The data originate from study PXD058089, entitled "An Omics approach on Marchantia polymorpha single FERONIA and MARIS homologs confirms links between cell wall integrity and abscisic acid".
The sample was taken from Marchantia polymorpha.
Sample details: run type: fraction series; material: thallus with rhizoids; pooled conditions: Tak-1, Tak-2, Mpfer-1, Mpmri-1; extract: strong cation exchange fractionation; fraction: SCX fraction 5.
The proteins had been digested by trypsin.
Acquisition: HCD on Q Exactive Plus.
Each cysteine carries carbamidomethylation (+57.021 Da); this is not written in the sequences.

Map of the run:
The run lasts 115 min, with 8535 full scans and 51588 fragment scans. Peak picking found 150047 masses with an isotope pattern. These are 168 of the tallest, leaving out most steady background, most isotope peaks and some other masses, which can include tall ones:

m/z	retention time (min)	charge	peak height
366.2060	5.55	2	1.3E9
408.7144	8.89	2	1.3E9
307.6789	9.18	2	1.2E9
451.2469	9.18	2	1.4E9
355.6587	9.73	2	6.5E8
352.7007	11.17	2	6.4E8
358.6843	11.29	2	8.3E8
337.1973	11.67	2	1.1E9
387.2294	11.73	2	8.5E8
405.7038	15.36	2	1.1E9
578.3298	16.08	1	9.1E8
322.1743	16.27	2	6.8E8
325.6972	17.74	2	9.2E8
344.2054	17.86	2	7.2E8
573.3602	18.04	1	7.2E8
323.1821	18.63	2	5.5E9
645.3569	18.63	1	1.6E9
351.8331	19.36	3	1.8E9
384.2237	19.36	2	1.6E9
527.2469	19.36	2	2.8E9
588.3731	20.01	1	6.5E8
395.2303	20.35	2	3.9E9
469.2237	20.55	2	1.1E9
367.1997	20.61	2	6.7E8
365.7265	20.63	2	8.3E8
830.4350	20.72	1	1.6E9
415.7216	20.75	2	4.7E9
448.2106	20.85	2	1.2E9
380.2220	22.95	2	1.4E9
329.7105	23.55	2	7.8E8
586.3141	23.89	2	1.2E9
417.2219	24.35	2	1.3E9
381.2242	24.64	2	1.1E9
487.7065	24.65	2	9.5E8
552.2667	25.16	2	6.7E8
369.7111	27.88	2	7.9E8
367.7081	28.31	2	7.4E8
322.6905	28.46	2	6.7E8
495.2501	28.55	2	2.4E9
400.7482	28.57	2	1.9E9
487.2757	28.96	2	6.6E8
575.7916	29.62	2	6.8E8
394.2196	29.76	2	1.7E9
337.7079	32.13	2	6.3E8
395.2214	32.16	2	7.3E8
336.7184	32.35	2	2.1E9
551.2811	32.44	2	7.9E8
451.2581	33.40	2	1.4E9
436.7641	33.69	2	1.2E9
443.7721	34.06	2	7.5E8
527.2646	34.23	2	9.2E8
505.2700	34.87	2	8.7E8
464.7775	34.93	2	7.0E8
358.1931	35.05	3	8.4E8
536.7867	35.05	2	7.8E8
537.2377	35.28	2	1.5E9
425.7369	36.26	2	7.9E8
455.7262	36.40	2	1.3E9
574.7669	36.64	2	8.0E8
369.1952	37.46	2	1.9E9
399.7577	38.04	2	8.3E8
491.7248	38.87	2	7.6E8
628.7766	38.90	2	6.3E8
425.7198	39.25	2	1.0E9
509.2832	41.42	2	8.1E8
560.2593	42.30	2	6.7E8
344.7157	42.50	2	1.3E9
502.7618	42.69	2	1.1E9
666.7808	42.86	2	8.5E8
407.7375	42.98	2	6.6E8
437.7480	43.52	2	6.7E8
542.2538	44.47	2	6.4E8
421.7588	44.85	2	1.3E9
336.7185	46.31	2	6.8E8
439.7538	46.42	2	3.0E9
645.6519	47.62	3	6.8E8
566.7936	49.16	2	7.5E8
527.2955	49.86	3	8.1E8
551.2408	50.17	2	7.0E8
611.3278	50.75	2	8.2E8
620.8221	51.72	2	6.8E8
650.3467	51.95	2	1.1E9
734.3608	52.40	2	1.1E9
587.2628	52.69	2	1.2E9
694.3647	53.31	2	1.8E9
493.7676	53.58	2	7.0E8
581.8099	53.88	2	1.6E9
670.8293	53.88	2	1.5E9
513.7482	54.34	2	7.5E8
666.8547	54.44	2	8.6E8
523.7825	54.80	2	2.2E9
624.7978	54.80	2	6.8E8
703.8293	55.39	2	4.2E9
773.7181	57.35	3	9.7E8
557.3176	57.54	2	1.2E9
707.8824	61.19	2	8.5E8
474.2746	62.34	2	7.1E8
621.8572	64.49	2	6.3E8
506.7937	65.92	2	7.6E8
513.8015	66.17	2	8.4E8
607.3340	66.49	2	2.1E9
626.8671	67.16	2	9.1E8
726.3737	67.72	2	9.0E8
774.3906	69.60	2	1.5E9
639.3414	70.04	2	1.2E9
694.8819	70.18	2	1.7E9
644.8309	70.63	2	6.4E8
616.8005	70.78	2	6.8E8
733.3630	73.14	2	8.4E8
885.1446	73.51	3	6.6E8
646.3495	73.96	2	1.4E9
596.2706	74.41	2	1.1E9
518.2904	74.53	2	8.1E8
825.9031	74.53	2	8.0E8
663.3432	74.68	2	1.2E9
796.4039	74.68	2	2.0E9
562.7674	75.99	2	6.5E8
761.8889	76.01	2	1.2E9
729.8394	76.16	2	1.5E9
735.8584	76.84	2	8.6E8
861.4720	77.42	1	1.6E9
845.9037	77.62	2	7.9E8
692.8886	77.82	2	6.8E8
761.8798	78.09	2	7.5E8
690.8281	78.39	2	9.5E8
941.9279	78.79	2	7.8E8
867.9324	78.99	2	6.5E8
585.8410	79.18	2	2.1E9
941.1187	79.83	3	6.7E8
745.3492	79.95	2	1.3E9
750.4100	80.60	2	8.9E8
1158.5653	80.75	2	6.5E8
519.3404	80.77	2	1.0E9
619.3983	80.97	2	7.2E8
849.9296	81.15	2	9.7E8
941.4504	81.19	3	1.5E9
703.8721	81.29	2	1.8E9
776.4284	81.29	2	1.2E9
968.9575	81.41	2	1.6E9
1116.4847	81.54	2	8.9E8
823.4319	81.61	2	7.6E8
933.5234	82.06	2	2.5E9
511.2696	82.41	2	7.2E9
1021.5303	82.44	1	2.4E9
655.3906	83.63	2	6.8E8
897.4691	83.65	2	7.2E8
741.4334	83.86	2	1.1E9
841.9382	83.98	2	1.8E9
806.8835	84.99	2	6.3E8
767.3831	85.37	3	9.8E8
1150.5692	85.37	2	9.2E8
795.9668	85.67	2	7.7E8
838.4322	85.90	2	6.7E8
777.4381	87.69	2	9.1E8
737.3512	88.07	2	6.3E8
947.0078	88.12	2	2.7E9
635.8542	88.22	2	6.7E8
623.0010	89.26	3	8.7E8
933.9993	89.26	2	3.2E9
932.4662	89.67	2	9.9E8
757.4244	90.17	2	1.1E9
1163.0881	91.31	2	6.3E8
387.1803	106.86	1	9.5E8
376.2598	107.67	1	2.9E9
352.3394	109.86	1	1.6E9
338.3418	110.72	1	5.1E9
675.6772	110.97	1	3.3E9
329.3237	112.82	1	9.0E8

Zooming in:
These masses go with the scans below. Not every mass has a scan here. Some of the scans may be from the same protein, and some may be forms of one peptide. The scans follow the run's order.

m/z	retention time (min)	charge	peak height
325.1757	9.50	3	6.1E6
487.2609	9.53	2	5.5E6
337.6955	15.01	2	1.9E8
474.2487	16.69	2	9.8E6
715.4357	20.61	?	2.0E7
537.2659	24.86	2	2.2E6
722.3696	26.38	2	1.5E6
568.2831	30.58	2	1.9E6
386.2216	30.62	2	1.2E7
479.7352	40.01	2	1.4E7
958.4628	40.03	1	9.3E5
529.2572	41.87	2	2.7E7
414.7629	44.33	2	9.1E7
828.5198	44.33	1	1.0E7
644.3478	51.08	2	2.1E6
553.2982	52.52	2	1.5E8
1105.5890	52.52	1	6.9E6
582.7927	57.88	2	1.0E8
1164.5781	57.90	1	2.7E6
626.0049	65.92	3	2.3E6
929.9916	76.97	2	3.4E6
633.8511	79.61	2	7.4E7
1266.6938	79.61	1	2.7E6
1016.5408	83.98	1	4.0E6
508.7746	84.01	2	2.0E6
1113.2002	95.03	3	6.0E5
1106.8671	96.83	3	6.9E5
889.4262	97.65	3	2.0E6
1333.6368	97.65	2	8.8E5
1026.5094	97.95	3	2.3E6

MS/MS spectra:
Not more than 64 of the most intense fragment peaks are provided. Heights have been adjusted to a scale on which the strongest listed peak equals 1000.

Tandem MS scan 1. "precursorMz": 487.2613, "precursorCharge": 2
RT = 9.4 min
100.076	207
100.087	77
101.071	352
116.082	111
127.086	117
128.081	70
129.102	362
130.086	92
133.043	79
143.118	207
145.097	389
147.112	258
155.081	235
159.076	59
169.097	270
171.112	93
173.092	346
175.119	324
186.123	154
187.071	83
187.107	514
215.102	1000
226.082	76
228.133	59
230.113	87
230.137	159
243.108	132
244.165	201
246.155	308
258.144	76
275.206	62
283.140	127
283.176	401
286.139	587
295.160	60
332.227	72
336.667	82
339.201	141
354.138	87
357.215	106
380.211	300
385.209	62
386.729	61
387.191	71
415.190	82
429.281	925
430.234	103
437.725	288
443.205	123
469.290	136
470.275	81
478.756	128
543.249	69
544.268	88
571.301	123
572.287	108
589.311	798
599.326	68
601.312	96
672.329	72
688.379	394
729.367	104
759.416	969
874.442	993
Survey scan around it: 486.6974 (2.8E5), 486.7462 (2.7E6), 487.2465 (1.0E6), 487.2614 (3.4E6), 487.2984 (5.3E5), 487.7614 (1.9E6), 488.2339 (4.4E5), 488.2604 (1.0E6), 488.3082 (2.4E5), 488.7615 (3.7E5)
Ions assigned: 127.086 -> int PG-CO; 129.102 -> y1-H2O; 130.086 -> y1-NH3; 133.043 -> imm C(cam); 143.118 -> int AV-CO; 147.112 -> y1; 155.081 -> int PG; 159.076 -> int DA-CO; 171.112 -> int AV; 186.123 -> int GK; 187.071 -> int DA; 187.107 -> a2; 215.102 -> b2; 258.144 -> a3; 275.206 -> y2; 283.176 -> int PGK; 286.139 -> b3; 295.160 -> y5++; 332.227 -> y3; 357.215 -> a4; 380.211 -> y7++; 385.209 -> b4; 429.281 -> y4; 437.725 -> y8++; 443.205 -> int CPGK; 572.287 -> y5-NH3; 589.311 -> y5; 688.379 -> y6; 759.416 -> y7; 874.442 -> y8
Shortlist:
1. VDAVCPGKK [very strong, 99%]
From: DJ-1/PfpI domain-containing protein (AXG93_115s1600, A0A176W651)

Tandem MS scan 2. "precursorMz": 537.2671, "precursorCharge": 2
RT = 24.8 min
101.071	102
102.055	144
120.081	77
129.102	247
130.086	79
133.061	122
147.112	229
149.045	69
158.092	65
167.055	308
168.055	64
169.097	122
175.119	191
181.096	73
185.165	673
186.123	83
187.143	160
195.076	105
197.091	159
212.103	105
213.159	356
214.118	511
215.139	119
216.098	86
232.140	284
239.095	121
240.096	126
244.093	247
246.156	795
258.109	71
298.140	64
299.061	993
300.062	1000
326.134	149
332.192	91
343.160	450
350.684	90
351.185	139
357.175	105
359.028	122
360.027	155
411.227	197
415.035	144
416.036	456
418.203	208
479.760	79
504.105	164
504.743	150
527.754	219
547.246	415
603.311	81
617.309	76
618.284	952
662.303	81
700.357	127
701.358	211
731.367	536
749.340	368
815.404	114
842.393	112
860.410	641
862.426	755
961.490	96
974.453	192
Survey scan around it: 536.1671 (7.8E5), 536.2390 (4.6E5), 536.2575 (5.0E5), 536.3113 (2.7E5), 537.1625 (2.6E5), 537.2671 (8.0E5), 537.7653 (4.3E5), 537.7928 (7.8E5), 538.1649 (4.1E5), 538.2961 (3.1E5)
Ions assigned: 102.055 -> imm E; 158.092 -> y1-NH3; 175.119 -> y1; 186.123 -> a2; 197.091 -> b2-NH3; 214.118 -> b2; 240.096 -> int AEG-H2O; 244.093 -> int GDA; 246.156 -> y2; 258.109 -> int AEG; 326.134 -> b3-NH3; 343.160 -> b3; 357.175 -> int NEL; 418.203 -> y4; 547.246 -> y5; 618.284 -> y6; 731.367 -> y7; 842.393 -> y8-H2O; 860.410 -> y8; 974.453 -> y9
Shortlist:
1. VNELAEGDAR [very strong, 99%]
From: NADP-dependent oxidoreductase domain-containing protein (AXG93_2891s1560, A0A176WNC9)

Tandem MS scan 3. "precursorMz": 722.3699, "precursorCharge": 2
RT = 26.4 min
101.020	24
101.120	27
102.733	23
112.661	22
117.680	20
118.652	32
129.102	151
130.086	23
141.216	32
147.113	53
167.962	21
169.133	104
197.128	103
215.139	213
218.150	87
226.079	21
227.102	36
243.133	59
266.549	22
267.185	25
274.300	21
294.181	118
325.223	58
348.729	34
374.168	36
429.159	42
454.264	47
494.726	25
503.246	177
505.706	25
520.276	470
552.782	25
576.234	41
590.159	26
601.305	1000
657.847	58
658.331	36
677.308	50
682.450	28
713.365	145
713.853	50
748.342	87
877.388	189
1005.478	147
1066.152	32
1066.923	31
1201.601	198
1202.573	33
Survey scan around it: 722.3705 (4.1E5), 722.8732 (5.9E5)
Ions assigned: 129.102 -> y1-H2O; 130.086 -> y1-NH3; 147.113 -> y1; 169.133 -> int PV-CO; 197.128 -> int PV; 215.139 -> a2; 218.150 -> y2; 243.133 -> b2; 325.223 -> int PVK; 454.264 -> int PVKE; 494.726 -> y9-NH3++; 503.246 -> y9++; 552.782 -> y10++; 601.305 -> y11++; 657.847 -> y12++; 677.308 -> y6; 713.365 -> precursor-H2O++; 713.853 -> precursor-NH3++; 748.342 -> y7; 877.388 -> y8; 1005.478 -> y9; 1201.601 -> y11
Shortlist:
1. EIPVKEASNEEAK [very strong, 99%]
From: Cytochrome b5 heme-binding domain-containing protein (AXG93_4368s1010, A0A176VZI5)

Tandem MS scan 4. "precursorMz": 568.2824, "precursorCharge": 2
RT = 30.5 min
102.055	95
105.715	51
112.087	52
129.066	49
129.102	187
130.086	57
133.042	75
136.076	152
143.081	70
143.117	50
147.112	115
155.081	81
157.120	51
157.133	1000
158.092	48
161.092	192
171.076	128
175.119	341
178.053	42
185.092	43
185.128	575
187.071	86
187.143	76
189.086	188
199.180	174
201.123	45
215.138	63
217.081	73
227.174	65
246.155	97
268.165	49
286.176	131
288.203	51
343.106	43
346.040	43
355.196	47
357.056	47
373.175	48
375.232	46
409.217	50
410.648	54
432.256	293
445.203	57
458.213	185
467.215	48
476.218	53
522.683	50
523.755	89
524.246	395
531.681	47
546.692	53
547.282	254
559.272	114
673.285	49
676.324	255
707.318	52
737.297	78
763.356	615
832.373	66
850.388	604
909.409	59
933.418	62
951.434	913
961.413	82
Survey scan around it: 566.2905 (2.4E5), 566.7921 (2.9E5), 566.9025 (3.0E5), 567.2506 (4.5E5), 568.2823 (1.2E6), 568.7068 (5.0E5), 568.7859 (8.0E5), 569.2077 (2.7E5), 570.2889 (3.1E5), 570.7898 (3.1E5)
Ions assigned: 102.055 -> imm E; 112.087 -> imm R-NH3; 157.133 -> a2; 158.092 -> y1-NH3; 161.092 -> int TS-CO; 171.076 -> int TS-H2O; 175.119 -> y1; 185.128 -> b2; 187.143 -> int LT-CO; 189.086 -> int TS; 201.123 -> int SL; 215.138 -> int LT; 217.081 -> int SE; 268.165 -> b3-H2O; 286.176 -> b3; 288.203 -> y2; 355.196 -> b4-H2O; 373.175 -> y7-H2O++; 375.232 -> y3; 432.256 -> y4; 467.215 -> y9-H2O++; 476.218 -> y9++; 523.755 -> y10-H2O++; 524.246 -> y10-NH3++; 547.282 -> y5; 559.272 -> precursor-H2O++; 676.324 -> y6; 763.356 -> y7; 832.373 -> y8-H2O; 850.388 -> y8; 933.418 -> y9-H2O; 951.434 -> y9
Shortlist:
1. ALTSSEDGSLR [very strong, 99%]
From: Uncharacterized protein (AXG93_2278s1010, A0A176WHE1)

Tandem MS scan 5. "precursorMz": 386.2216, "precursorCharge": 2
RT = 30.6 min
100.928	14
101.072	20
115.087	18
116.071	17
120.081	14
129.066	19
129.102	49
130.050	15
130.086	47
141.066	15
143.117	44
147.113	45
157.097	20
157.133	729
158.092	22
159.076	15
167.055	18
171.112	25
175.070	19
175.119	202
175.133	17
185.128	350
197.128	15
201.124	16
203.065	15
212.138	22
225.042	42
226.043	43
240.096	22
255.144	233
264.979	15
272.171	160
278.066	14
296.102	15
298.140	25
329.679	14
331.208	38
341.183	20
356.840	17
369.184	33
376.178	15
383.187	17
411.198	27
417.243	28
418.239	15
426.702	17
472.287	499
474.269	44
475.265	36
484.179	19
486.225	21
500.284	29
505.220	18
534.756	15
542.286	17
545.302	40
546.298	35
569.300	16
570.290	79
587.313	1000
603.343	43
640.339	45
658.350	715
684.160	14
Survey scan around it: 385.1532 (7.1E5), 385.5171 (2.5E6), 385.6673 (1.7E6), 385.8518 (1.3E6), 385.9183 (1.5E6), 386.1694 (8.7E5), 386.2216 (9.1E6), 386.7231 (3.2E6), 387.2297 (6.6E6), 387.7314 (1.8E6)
Ions assigned: 141.066 -> int AS-H2O; 157.133 -> a2; 158.092 -> y1-NH3; 159.076 -> int AS; 175.070 -> int SD-CO; 175.119 -> y1; 185.128 -> b2; 203.065 -> int SD; 255.144 -> y2-NH3; 272.171 -> y2; 329.679 -> y6++; 500.284 -> y4; 569.300 -> y5-H2O; 570.290 -> y5-NH3; 587.313 -> y5; 640.339 -> y6-H2O; 658.350 -> y6
Shortlist:
1. LASDIPR [moderate, 80%]
2. other [very weak, 20%]
From: Uncharacterized protein (AXG93_1276s1100, A0A176WI66), if the peptide is right

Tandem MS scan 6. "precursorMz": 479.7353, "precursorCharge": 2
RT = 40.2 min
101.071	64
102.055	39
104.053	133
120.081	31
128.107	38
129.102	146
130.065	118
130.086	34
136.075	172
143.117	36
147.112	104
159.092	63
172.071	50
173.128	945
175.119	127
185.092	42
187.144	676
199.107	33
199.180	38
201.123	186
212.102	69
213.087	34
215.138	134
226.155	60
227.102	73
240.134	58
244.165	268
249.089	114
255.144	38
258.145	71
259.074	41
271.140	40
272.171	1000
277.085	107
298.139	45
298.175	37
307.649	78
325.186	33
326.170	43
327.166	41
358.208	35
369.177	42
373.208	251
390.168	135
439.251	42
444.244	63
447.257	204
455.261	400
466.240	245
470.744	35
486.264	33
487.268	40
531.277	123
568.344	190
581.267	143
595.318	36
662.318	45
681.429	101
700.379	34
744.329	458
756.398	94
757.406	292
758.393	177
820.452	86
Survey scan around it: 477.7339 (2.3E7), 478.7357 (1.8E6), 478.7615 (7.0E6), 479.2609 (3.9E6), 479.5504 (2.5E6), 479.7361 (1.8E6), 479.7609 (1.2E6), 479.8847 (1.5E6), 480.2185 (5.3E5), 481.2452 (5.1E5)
Ions assigned: 136.075 -> imm Y; 175.119 -> y1; 187.144 -> a2; 215.138 -> b2; 466.240 -> y4; 581.267 -> y5; 744.329 -> y6
Shortlist:
1. TLYDYGAR [strong, 95%]
From: GDSL esterase/lipase (AXG93_1154s1020, A0A176WR89)

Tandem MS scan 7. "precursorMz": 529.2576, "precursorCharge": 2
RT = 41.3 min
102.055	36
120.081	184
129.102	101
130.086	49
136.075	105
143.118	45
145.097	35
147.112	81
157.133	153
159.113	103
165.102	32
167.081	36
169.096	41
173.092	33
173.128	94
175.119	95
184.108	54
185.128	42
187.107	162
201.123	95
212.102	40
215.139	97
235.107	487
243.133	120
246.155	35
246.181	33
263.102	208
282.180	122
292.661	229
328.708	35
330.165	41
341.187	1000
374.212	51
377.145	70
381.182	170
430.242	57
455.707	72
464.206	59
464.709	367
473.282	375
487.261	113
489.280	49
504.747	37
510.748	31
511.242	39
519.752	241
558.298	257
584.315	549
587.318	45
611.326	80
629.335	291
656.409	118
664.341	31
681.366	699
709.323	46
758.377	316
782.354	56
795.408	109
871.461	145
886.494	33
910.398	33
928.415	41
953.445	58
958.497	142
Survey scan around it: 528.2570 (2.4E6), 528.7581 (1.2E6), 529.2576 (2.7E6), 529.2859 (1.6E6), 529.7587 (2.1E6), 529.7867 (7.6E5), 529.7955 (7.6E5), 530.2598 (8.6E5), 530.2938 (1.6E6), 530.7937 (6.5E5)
Ions assigned: 120.081 -> imm F; 175.119 -> y1; 184.108 -> int NP-CO; 212.102 -> int NP; 235.107 -> a2; 263.102 -> b2; 292.661 -> y6++; 341.187 -> y7++; 377.145 -> b3; 430.242 -> y4; 487.261 -> y5; 584.315 -> y6; 664.341 -> y7-NH3; 681.366 -> y7; 795.408 -> y8
Shortlist:
1. DFNPPGPTGR [very strong, 99%]
From: GDSL esterase/lipase (AXG93_1154s1020, A0A176WR89)

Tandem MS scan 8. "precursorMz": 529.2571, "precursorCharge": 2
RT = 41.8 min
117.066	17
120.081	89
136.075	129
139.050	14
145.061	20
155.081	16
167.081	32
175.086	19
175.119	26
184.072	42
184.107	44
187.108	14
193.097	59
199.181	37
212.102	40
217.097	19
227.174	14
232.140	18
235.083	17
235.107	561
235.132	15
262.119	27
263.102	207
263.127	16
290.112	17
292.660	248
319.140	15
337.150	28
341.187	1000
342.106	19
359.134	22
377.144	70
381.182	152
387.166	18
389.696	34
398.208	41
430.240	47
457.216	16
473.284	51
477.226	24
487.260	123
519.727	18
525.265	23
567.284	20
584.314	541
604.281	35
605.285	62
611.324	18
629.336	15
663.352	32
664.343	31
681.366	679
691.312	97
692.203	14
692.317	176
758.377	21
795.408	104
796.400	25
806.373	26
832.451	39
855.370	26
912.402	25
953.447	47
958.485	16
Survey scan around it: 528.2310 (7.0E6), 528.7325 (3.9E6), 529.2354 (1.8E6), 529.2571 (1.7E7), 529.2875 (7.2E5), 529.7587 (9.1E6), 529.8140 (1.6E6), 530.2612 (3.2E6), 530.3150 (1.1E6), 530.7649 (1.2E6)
Same precursor as scan 7. The peaks in common include scan 7's y1, y4, y5, y6, y6++, y7, y7++ and y8.
Ions assigned: 120.081 -> imm F; 155.081 -> int PG; 175.119 -> y1; 184.107 -> int NP-CO; 212.102 -> int NP; 232.140 -> y2; 235.107 -> a2; 235.132 -> y5-H2O++; 262.119 -> int FN; 263.102 -> b2; 292.660 -> y6++; 341.187 -> y7++; 359.134 -> b3-H2O; 377.144 -> b3; 389.696 -> y8-NH3++; 398.208 -> y8++; 430.240 -> y4; 487.260 -> y5; 567.284 -> y6-NH3; 584.314 -> y6; 663.352 -> y7-H2O; 664.343 -> y7-NH3; 681.366 -> y7; 795.408 -> y8
Shortlist:
1. DFNPPGPTGR [very strong, 99%]
From: GDSL esterase/lipase (AXG93_1154s1020, A0A176WR89)

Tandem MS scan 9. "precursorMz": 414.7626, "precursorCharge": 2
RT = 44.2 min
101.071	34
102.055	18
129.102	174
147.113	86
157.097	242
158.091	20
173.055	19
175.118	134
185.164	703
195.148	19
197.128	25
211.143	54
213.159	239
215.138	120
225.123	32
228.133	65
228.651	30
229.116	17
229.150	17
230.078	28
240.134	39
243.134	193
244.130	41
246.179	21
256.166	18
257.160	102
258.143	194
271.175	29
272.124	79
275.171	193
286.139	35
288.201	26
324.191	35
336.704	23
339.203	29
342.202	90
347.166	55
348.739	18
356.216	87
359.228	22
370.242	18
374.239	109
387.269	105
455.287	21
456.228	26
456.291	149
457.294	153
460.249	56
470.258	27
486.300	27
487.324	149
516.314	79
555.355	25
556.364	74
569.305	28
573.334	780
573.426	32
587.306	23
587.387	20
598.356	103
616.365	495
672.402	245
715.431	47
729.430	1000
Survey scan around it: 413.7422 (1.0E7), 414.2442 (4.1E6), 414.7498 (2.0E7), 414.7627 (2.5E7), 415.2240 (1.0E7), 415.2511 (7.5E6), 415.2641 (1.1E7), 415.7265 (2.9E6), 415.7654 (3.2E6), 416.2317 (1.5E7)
Ions assigned: 101.071 -> imm Q; 102.055 -> imm E; 129.102 -> y1-H2O; 147.113 -> y1; 185.164 -> a2; 195.148 -> b2-H2O; 213.159 -> b2; 257.160 -> y2-H2O; 258.143 -> y2-NH3; 275.171 -> y2; 324.191 -> b3-H2O; 342.202 -> b3; 356.216 -> int LEL; 374.239 -> y3; 455.287 -> b4; 470.258 -> int ELVQ; 487.324 -> y4; 598.356 -> y5-H2O; 616.365 -> y5
Shortlist:
1. VLELVQK [very strong, 98%]
From: DJ-1/PfpI domain-containing protein (AXG93_115s1600, A0A176W651)
Probable co-eluting peptide: VGVGEVIR, charge 2, m/z 414.75; its peaks: 157.097 -> b2; 175.118 -> y1; 256.166 -> b3; 288.201 -> y2; 387.269 -> y3; 516.314 -> y4; 573.334 -> y5; 672.402 -> y6; 729.430 -> y7

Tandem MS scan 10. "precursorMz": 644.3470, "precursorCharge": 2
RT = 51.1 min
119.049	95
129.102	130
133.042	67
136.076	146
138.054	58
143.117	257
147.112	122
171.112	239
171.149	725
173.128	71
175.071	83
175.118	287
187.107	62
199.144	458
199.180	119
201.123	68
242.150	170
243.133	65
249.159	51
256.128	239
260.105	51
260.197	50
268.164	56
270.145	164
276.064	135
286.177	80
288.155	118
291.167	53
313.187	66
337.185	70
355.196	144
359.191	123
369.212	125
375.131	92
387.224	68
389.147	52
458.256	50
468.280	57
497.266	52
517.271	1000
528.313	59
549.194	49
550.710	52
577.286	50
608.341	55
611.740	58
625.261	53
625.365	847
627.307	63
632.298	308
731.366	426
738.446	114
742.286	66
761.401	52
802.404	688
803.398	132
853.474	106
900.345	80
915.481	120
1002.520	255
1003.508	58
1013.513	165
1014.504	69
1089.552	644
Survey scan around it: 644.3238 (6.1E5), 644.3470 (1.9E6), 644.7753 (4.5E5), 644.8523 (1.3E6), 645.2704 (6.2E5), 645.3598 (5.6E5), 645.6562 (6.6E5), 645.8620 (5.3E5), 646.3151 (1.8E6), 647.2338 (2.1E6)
Ions assigned: 143.117 -> int AV-CO; 171.112 -> int AV; 171.149 -> a2; 173.128 -> int SL-CO; 175.071 -> int SS; 175.118 -> y1; 187.107 -> int VS; 199.144 -> b2; 201.123 -> int SL; 256.128 -> int PTG; 268.164 -> b3-H2O; 270.145 -> int SSL-H2O; 286.177 -> b3; 288.155 -> int SSL; 355.196 -> b4-H2O; 359.191 -> int SSLA; 387.224 -> int VSSL; 468.280 -> b5-H2O; 517.271 -> y5; 632.298 -> y6; 731.366 -> y7; 802.404 -> y8; 915.481 -> y9; 1002.520 -> y10; 1089.552 -> y11
Shortlist:
1. VVSSLAVDPTGSR [very strong, 99%]
From: Uncharacterized protein (AXG93_2278s1010, A0A176WHE1)

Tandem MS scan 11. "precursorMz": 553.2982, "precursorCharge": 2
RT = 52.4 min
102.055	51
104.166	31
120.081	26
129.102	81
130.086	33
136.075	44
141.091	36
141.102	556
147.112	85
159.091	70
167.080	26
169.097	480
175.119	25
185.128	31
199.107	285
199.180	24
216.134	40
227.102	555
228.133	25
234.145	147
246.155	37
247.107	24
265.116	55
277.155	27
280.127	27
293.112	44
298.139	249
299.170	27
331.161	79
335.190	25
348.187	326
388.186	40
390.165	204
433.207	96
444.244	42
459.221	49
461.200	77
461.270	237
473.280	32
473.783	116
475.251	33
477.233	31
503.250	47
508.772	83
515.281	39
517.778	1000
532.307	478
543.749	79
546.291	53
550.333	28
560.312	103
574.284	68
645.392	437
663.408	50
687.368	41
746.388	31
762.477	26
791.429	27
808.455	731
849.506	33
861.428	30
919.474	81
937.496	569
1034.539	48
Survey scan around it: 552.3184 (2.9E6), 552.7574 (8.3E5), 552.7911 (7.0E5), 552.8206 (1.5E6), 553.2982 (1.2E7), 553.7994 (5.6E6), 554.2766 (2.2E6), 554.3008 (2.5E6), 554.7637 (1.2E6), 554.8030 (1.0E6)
Ions assigned: 102.055 -> imm E; 129.102 -> y1-H2O; 130.086 -> y1-NH3; 136.075 -> imm Y; 141.102 -> a2; 147.112 -> y1; 169.097 -> b2; 185.128 -> int LA; 199.107 -> int PE-CO; 216.134 -> y2-H2O; 227.102 -> int PE; 228.133 -> int LN; 234.145 -> y2; 265.116 -> int EY-CO; 277.155 -> int YL; 280.127 -> b3-H2O; 293.112 -> int EY; 298.139 -> b3; 299.170 -> int ALN; 331.161 -> y3-NH3; 348.187 -> y3; 390.165 -> int PEY; 433.207 -> a4; 444.244 -> y4-NH3; 461.200 -> b4; 461.270 -> y4; 477.233 -> int EYLA; 503.250 -> int PEYL; 508.772 -> y9-H2O++; 515.281 -> y5-NH3; 517.778 -> y9++; 532.307 -> y5; 546.291 -> a5; 574.284 -> b5; 645.392 -> y6; 687.368 -> int PEYLAL; 791.429 -> y7-NH3; 808.455 -> y7; 937.496 -> y8
Shortlist:
1. APEYLALNSK [very strong, 99%]
From: DJ-1/PfpI domain-containing protein (AXG93_115s1600, A0A176W651)

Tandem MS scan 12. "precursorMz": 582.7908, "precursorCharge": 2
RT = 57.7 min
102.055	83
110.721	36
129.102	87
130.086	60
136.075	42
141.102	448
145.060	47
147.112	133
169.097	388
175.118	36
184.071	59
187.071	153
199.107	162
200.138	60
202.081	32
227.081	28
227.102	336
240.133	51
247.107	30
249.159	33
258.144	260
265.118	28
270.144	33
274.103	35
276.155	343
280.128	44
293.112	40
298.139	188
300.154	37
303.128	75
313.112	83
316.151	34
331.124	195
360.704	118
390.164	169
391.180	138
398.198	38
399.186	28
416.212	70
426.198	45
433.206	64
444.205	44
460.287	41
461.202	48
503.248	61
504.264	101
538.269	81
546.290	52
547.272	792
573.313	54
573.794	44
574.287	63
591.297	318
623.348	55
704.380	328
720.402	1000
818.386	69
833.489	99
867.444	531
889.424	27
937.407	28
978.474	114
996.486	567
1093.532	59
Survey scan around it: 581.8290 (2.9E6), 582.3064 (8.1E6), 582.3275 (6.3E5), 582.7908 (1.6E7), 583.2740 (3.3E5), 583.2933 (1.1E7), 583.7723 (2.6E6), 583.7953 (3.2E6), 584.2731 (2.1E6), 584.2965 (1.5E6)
Ions assigned: 102.055 -> imm E; 129.102 -> y1-H2O; 130.086 -> y1-NH3; 136.075 -> imm Y; 141.102 -> a2; 147.112 -> y1; 169.097 -> b2; 199.107 -> int PE-CO; 227.102 -> int PE; 258.144 -> y2-H2O; 265.118 -> int EY-CO; 270.144 -> a3; 276.155 -> y2; 280.128 -> b3-H2O; 293.112 -> int EY; 298.139 -> b3; 316.151 -> int SLD; 390.164 -> int PEY; 391.180 -> y3; 433.206 -> a4; 461.202 -> b4; 503.248 -> int PEYL; 504.264 -> y4; 538.269 -> y9-H2O++; 546.290 -> a5; 547.272 -> y9++; 574.287 -> b5; 591.297 -> y5; 704.380 -> y6; 867.444 -> y7; 889.424 -> b8; 978.474 -> y8-H2O; 996.486 -> y8; 1093.532 -> y9
Shortlist:
1. APEYLSLDEK [very strong, 99%]
From: DJ-1/PfpI domain-containing protein (AXG93_115s1600, A0A176W651)
Probable co-eluting peptide: GSGEIPYSVVR, charge 2, m/z 582.31; its peaks: 145.060 -> b2; 175.118 -> y1; 202.081 -> b3; 331.124 -> b4; 444.205 -> b5; 460.287 -> y4; 623.348 -> y5; 720.402 -> y6; 833.489 -> y7

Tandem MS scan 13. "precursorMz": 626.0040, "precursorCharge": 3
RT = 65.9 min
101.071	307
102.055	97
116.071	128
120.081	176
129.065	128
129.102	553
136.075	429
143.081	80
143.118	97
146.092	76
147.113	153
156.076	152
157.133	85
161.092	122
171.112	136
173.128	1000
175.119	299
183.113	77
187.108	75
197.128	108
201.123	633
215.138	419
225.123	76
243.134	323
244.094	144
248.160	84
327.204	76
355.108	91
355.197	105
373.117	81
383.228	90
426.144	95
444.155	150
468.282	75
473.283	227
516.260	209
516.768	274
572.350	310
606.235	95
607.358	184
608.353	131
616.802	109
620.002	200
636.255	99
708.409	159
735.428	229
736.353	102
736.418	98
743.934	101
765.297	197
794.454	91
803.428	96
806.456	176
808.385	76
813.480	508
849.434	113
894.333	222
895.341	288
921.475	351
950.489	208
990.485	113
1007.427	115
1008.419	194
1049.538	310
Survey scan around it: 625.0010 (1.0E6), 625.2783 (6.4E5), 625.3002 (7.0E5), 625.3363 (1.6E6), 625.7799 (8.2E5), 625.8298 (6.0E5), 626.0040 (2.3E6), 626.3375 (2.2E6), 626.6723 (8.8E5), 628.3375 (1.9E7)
Ions assigned: 101.071 -> a1; 129.102 -> y1-H2O; 136.075 -> imm Y; 147.113 -> y1; 187.108 -> y2-NH3; 327.204 -> int KPT; 373.117 -> b3-NH3; 444.155 -> b4-NH3; 606.235 -> b5-H2O; 620.002 -> precursor-H2O+++; 708.409 -> y14++; 735.428 -> y15-NH3++; 743.934 -> y15++; 794.454 -> y16++; 813.480 -> y9
Shortlist:
1. QCTAYPTLKPTVLAAGGK [strong, 90%]
From: DJ-1/PfpI domain-containing protein (AXG93_115s1600, A0A176W651)

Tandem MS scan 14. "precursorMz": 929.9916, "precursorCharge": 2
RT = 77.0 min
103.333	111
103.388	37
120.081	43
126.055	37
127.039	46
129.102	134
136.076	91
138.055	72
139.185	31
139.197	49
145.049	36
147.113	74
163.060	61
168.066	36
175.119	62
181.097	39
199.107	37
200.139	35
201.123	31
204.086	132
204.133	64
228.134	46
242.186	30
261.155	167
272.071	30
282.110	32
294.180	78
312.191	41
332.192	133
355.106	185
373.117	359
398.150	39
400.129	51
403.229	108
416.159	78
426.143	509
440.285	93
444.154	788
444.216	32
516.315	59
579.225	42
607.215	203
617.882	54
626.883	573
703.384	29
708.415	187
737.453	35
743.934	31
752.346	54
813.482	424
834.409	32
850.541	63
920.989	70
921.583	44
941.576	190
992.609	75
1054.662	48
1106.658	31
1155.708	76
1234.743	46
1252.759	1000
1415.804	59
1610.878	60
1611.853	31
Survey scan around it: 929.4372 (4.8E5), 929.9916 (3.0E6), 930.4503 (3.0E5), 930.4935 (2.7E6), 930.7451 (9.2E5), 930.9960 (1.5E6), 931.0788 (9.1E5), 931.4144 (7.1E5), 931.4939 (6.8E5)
Against scan 13, the neutral mass is about 17.02 Da lighter. Shared peaks include scan 13's y1, y9, y14++ and y15++.
Ions assigned: 129.102 -> y1-H2O; 136.076 -> imm Y; 147.113 -> y1; 181.097 -> int PT-H2O; 199.107 -> int PT; 201.123 -> int TV; 204.133 -> y2; 242.186 -> int LK; 261.155 -> y3; 272.071 -> b2; 294.180 -> int PTL-H2O; 312.191 -> int PTL; 332.192 -> y4; 355.106 -> b3-H2O; 373.117 -> b3; 403.229 -> y5; 416.159 -> a4; 426.143 -> b4-H2O; 440.285 -> int PTLK; 444.154 -> b4; 516.315 -> y6; 579.225 -> a5; 607.215 -> b5; 617.882 -> y13-H2O++; 626.883 -> y13++; 708.415 -> y14++; 743.934 -> y15++; 813.482 -> y9; 920.989 -> precursor-H2O++; 941.576 -> y10; 1054.662 -> y11; 1155.708 -> y12; 1234.743 -> y13-H2O; 1252.759 -> y13
Shortlist:
1. [Gln->pyro-Glu]-QCTAYPTLKPTVLAAGGK [very strong, 99%]
From: DJ-1/PfpI domain-containing protein (AXG93_115s1600, A0A176W651)

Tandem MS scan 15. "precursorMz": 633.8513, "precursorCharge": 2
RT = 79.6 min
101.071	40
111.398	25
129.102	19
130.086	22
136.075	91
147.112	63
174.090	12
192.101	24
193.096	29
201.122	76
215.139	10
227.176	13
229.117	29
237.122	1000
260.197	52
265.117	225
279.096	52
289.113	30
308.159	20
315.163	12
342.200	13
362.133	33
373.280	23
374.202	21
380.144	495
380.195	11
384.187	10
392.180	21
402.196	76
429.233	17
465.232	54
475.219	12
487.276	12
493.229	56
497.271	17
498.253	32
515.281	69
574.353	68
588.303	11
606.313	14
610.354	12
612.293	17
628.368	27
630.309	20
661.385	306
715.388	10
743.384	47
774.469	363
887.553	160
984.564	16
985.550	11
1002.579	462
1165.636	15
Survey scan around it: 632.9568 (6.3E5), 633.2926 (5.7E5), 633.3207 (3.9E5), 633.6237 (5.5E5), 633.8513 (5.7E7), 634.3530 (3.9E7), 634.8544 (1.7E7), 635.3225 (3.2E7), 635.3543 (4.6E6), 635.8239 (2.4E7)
Ions assigned: 129.102 -> y1-H2O; 130.086 -> y1-NH3; 136.075 -> imm Y; 147.112 -> y1; 201.122 -> int LS; 227.176 -> int IL; 229.117 -> int DI; 237.122 -> a2; 260.197 -> y2; 265.117 -> b2; 279.096 -> int YD; 289.113 -> int SSN; 315.163 -> int SNI; 342.200 -> int DIL; 362.133 -> b3-H2O; 373.280 -> y3; 380.144 -> b3; 392.180 -> int YDI; 402.196 -> int LSSN; 429.233 -> int DILS; 465.232 -> a4; 475.219 -> b4-H2O; 493.229 -> b4; 574.353 -> y5; 588.303 -> b5-H2O; 606.313 -> b5; 661.385 -> y6; 774.469 -> y7; 887.553 -> y8; 984.564 -> y9-H2O; 985.550 -> y9-NH3; 1002.579 -> y9; 1165.636 -> y10
Shortlist:
1. TYDILSSNIIK [very strong, 99%]
From: GDSL esterase/lipase (AXG93_1154s1020, A0A176WR89)

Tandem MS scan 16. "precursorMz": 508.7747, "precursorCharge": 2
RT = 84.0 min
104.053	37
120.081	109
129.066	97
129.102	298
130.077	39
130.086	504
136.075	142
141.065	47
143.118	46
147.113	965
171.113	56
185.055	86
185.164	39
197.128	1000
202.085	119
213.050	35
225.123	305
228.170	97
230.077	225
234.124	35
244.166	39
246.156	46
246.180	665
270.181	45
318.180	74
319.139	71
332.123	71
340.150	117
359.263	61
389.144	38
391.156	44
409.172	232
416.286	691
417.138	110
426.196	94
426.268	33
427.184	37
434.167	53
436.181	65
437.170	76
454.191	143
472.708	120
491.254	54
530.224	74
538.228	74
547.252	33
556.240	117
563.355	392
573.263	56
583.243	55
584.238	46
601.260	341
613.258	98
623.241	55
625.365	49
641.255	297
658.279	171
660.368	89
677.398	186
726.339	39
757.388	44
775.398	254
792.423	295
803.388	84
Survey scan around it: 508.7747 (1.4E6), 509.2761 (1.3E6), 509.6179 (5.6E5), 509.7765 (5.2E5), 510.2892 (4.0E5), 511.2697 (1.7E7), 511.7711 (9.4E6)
Ions assigned: 120.081 -> imm F; 129.102 -> y1-H2O; 130.086 -> y1-NH3; 143.118 -> int GI-CO; 147.113 -> y1; 171.113 -> int GI; 197.128 -> a2; 225.123 -> b2; 228.170 -> y2-H2O; 230.077 -> int DN; 246.180 -> y2; 270.181 -> int GIV; 318.180 -> int FGI; 319.139 -> int NFG; 340.150 -> b3; 359.263 -> y3; 416.286 -> y4; 426.196 -> a4; 434.167 -> int DNFG; 436.181 -> b4-H2O; 437.170 -> b4-NH3; 454.191 -> b4; 563.355 -> y5; 573.263 -> a5; 583.243 -> b5-H2O; 584.238 -> b5-NH3; 601.260 -> b5; 641.255 -> b6-NH3; 658.279 -> b6; 660.368 -> y6-NH3; 677.398 -> y6; 775.398 -> y7-NH3; 792.423 -> y7
Shortlist:
1. [Gln->pyro-Glu]-QLDNFGIVK [very strong, 99%]
From: GDSL esterase/lipase (AXG93_1154s1020, A0A176WR89)

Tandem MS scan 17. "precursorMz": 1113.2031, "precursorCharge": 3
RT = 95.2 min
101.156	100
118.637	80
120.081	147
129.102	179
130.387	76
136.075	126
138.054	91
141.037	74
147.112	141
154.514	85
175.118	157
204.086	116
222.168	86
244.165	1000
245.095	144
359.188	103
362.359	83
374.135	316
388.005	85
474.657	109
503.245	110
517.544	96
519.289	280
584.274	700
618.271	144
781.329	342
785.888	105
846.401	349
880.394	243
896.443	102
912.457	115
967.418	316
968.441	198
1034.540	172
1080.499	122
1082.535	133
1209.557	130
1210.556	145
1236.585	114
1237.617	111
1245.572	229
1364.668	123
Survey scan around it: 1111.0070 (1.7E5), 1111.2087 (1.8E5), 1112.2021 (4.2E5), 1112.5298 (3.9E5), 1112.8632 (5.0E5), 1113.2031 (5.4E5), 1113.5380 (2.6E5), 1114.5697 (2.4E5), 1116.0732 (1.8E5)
Ions assigned: 129.102 -> y1-H2O; 136.075 -> imm Y; 147.112 -> y1; 244.165 -> y2; 245.095 -> int PM[Oxidation]; 359.188 -> y3; 374.135 -> int PM[Oxidation]E; 503.245 -> y5; 519.289 -> int PPPVQ; 584.274 -> int PM[Oxidation]EPL; 618.271 -> y6; 781.329 -> y7; 846.401 -> b7; 880.394 -> y8; 967.418 -> y9; 1080.499 -> y10; 1209.557 -> y11; 1210.556 -> y11 iso1; 1236.585 -> y23-NH3++; 1364.668 -> b12
Shortlist:
1. YVPM[Oxidation]EPLPPPVQLGTMTEEELSVYDGSDPK isolated at M+3 [moderate, 80%]
2. other [very weak, 20%]
From: Cytochrome b5 heme-binding domain-containing protein (AXG93_4368s1010, A0A176VZI5), if the peptide is right

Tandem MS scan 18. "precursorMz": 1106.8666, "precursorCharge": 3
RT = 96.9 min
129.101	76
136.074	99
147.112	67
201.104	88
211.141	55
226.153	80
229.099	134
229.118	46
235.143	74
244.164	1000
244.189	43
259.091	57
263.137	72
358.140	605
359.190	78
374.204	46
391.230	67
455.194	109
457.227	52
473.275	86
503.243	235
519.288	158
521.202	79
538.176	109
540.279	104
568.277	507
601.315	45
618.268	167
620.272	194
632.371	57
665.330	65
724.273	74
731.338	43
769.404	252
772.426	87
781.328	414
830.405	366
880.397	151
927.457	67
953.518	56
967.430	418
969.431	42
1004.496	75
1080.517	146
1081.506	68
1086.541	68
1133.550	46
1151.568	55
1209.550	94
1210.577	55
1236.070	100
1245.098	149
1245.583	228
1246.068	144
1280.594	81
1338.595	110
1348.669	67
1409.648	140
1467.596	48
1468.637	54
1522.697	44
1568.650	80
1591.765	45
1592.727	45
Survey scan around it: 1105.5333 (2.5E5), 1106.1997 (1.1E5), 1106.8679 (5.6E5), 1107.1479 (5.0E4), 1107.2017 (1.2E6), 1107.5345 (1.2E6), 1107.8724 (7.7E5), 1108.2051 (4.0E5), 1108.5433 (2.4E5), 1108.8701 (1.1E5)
Ions assigned: 129.101 -> y1-H2O; 136.074 -> imm Y; 147.112 -> y1; 201.104 -> int PM-CO; 211.141 -> int PL; 226.153 -> y2-H2O; 229.099 -> int PM; 235.143 -> a2; 244.164 -> y2; 259.091 -> int EE; 263.137 -> b2; 358.140 -> int PME; 359.190 -> y3; 391.230 -> int PPPV; 455.194 -> int PMEP; 503.243 -> y5; 519.288 -> int PPPVQ; 568.277 -> int PMEPL; 618.268 -> y6; 620.272 -> b5; 632.371 -> int PPPVQL; 665.330 -> int PMEPLP; 781.328 -> y7; 830.405 -> b7; 880.397 -> y8; 927.457 -> b8; 967.430 -> y9; 1080.517 -> y10; 1209.550 -> y11; 1236.070 -> y23-H2O++; 1338.595 -> y12
Shortlist:
1. YVPMEPLPPPVQLGTMTEEELSVYDGSDPK [very strong, 99%]
From: Cytochrome b5 heme-binding domain-containing protein (AXG93_4368s1010, A0A176VZI5)

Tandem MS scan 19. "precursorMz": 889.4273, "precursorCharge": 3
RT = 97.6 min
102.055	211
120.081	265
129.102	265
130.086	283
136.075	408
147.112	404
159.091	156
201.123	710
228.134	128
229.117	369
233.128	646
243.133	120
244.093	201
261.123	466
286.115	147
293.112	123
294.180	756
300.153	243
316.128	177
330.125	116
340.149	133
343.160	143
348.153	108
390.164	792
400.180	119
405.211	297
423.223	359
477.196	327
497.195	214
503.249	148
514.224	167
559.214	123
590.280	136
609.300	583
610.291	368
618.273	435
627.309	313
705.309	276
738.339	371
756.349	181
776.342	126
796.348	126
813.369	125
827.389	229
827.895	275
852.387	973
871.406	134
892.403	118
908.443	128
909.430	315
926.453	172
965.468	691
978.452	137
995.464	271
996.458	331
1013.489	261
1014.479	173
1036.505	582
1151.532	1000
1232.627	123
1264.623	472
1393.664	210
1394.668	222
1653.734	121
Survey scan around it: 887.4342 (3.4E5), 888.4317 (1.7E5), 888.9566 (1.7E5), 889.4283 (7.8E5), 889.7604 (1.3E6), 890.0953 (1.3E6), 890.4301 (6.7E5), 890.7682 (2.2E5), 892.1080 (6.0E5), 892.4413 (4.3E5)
Ions assigned: 102.055 -> imm E; 120.081 -> imm F; 129.102 -> y1-H2O; 130.086 -> y1-NH3; 136.075 -> imm Y; 147.112 -> y1; 159.091 -> imm W; 201.123 -> a2; 228.134 -> int LN; 229.117 -> b2; 233.128 -> int PY-CO; 243.133 -> int LE; 244.093 -> int NE; 261.123 -> int PY; 286.115 -> int NGN; 293.112 -> int YE; 294.180 -> y2; 300.153 -> int LEG; 316.128 -> int EW; 343.160 -> b3; 348.153 -> int SPY; 390.164 -> int PYE; 400.180 -> b4; 405.211 -> y3-H2O; 423.223 -> y3; 477.196 -> int SPYE; 497.195 -> b5-NH3; 503.249 -> int PYEL; 514.224 -> b5; 559.214 -> int NEWE; 609.300 -> y4; 618.273 -> int PYELD; 627.309 -> b6; 738.339 -> y5; 756.349 -> b7; 796.348 -> b8-NH3; 813.369 -> b8; 827.389 -> y13++; 827.895 -> y13++ iso1; 852.387 -> y6; 908.443 -> b9-H2O; 909.430 -> b9-NH3; 926.453 -> b9; 965.468 -> y7; 996.458 -> b10-NH3; 1013.489 -> b10; 1036.505 -> y8; 1151.532 -> y9; 1264.623 -> y10; 1393.664 -> y11; 1394.668 -> y11 iso1
Shortlist:
1. DLNGNLEGLSPYELDALNEWEFK [very strong, 99%]
From: Cytochrome b5 heme-binding domain-containing protein (AXG93_4368s1010, A0A176VZI5)

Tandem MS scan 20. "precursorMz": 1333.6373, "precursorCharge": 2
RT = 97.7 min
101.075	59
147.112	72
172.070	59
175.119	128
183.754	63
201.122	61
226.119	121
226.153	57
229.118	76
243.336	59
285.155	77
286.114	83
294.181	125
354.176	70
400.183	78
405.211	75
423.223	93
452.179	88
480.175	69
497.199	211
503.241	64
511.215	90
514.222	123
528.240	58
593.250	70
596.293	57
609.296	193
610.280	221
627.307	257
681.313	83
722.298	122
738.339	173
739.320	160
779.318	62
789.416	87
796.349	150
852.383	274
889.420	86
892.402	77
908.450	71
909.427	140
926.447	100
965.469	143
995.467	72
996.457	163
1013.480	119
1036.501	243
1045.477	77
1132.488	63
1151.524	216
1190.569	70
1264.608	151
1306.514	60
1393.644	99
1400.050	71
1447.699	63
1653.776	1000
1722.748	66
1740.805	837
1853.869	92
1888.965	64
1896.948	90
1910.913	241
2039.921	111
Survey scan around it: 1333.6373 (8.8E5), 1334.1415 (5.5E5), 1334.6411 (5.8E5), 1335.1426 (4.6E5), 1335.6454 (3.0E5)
The same neutral mass as scan 19, at another charge and at about the same time. The peaks in common include scan 19's y4, y5, y6, y7, y8, y9, y10 and y11.
Ions assigned: 147.112 -> y1; 172.070 -> int NG; 201.122 -> a2; 229.118 -> b2; 285.155 -> int LNG; 286.114 -> int NGN; 294.181 -> y2; 400.183 -> b4; 405.211 -> y3-H2O; 423.223 -> y3; 497.199 -> b5-NH3; 514.222 -> b5; 609.296 -> y4; 610.280 -> b6-NH3; 627.307 -> b6; 738.339 -> y5; 739.320 -> b7-NH3; 796.349 -> b8-NH3; 852.383 -> y6; 908.450 -> b9-H2O; 909.427 -> b9-NH3; 926.447 -> b9; 965.469 -> y7; 995.467 -> b10-H2O; 996.457 -> b10-NH3; 1013.480 -> b10; 1036.501 -> y8; 1151.524 -> y9; 1264.608 -> y10; 1393.644 -> y11; 1653.776 -> y13; 1740.805 -> y14; 1853.869 -> y15; 1910.913 -> y16; 2039.921 -> y17
Shortlist:
1. DLNGNLEGLSPYELDALNEWEFK [very strong, 99%]
From: Cytochrome b5 heme-binding domain-containing protein (AXG93_4368s1010, A0A176VZI5)

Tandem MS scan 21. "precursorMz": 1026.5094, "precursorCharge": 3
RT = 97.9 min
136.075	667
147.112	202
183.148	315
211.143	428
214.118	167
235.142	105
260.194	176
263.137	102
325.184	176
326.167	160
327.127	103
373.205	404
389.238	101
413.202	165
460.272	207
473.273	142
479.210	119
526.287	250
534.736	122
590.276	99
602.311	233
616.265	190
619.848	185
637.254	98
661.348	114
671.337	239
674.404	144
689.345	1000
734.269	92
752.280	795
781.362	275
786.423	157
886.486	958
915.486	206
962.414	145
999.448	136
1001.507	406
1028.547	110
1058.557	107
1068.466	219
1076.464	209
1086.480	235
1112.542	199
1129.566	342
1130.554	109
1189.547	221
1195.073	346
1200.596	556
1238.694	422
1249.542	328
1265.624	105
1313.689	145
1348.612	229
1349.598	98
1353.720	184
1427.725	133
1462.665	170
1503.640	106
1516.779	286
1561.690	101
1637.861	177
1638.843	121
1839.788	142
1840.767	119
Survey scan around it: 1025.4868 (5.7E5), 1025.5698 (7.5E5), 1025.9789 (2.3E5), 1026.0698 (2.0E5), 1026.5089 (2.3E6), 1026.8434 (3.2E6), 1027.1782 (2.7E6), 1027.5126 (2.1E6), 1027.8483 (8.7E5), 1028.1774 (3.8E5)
Ions assigned: 136.075 -> imm Y; 147.112 -> y1; 183.148 -> int PL-CO; 211.143 -> int PL; 260.194 -> y2; 325.184 -> int PLN; 326.167 -> int DPL; 327.127 -> int PGGD; 389.238 -> y3; 413.202 -> b4; 460.272 -> y4; 526.287 -> b5; 637.254 -> int PGGDYF; 661.348 -> a6; 671.337 -> b6-H2O; 674.404 -> y6; 689.345 -> b6; 886.486 -> y8; 1001.507 -> y9; 1112.542 -> y10-NH3; 1129.566 -> y10; 1195.073 -> y22++; 1200.596 -> y11; 1313.689 -> y12; 1427.725 -> y13; 1637.861 -> y15
Shortlist:
1. VTDPLYPGGDYFDPLNLAQDPDTLAELK [strong, 90%]

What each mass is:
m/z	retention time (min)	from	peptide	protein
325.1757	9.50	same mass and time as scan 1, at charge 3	VDAVCPGKK	DJ-1/PfpI domain-containing protein (A0A176W651)
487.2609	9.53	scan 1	VDAVCPGKK	DJ-1/PfpI domain-containing protein (A0A176W651)
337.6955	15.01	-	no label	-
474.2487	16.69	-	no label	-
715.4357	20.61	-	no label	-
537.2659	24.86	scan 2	VNELAEGDAR	NADP-dependent oxidoreductase domain-containing protein (A0A176WNC9)
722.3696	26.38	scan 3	EIPVKEASNEEAK	Cytochrome b5 heme-binding domain-containing protein (A0A176VZI5)
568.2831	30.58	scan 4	ALTSSEDGSLR	Uncharacterized protein (A0A176WHE1)
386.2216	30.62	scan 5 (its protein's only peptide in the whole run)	LASDIPR (uncertain)	Uncharacterized protein (A0A176WI66), if the peptide is right (rests on one peptide)
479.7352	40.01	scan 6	TLYDYGAR	GDSL esterase/lipase (A0A176WR89)
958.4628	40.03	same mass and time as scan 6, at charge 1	TLYDYGAR	GDSL esterase/lipase (A0A176WR89)
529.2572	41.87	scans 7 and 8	DFNPPGPTGR	GDSL esterase/lipase (A0A176WR89)
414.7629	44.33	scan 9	VLELVQK	DJ-1/PfpI domain-containing protein (A0A176W651)
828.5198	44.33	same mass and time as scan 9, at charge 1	VLELVQK	DJ-1/PfpI domain-containing protein (A0A176W651)
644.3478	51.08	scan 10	VVSSLAVDPTGSR	Uncharacterized protein (A0A176WHE1)
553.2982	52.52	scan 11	APEYLALNSK	DJ-1/PfpI domain-containing protein (A0A176W651)
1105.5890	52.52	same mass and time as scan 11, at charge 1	APEYLALNSK	DJ-1/PfpI domain-containing protein (A0A176W651)
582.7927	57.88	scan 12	APEYLSLDEK	DJ-1/PfpI domain-containing protein (A0A176W651)
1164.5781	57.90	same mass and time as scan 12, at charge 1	APEYLSLDEK	DJ-1/PfpI domain-containing protein (A0A176W651)
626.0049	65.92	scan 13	QCTAYPTLKPTVLAAGGK	DJ-1/PfpI domain-containing protein (A0A176W651)
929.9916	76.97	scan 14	[Gln->pyro-Glu]-QCTAYPTLKPTVLAAGGK	DJ-1/PfpI domain-containing protein (A0A176W651)
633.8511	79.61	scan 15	TYDILSSNIIK	GDSL esterase/lipase (A0A176WR89)
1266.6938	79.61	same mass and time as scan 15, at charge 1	TYDILSSNIIK	GDSL esterase/lipase (A0A176WR89)
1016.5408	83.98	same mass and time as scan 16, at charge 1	[Gln->pyro-Glu]-QLDNFGIVK	GDSL esterase/lipase (A0A176WR89)
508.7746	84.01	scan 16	[Gln->pyro-Glu]-QLDNFGIVK	GDSL esterase/lipase (A0A176WR89)
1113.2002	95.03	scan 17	YVPM[Oxidation]EPLPPPVQLGTMTEEELSVYDGSDPK isolated at M+3 (uncertain)	Cytochrome b5 heme-binding domain-containing protein (A0A176VZI5), if the peptide is right
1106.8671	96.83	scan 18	YVPMEPLPPPVQLGTMTEEELSVYDGSDPK	Cytochrome b5 heme-binding domain-containing protein (A0A176VZI5)
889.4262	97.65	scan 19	DLNGNLEGLSPYELDALNEWEFK	Cytochrome b5 heme-binding domain-containing protein (A0A176VZI5)
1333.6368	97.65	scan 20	DLNGNLEGLSPYELDALNEWEFK	Cytochrome b5 heme-binding domain-containing protein (A0A176VZI5)
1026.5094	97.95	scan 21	VTDPLYPGGDYFDPLNLAQDPDTLAELK	-

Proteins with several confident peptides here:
- Scans 1, 9, 11, 12, 13 and 14: 5 peptides of DJ-1/PfpI domain-containing protein (AXG93_115s1600, A0A176W651). These scans cover residues 33-41, 91-107, 135-152 and 284-293 of its 387 residues.
- Scans 3, 18, 19 and 20: 3 peptides of Cytochrome b5 heme-binding domain-containing protein (AXG93_4368s1010, A0A176VZI5). These scans cover residues 47-76, 124-146 and 170-182 of its 199 residues. Scan 17 may belong here too.
- Scans 4 and 10: 2 peptides of Uncharacterized protein (AXG93_2278s1010, A0A176WHE1). These scans cover residues 295-307 and 410-420 of its 761 residues.
- Scans 6, 7, 8, 15 and 16: 4 peptides of GDSL esterase/lipase (AXG93_1154s1020, A0A176WR89). These scans cover residues 64-73, 135-143, 206-213 and 336-346 of its 365 residues.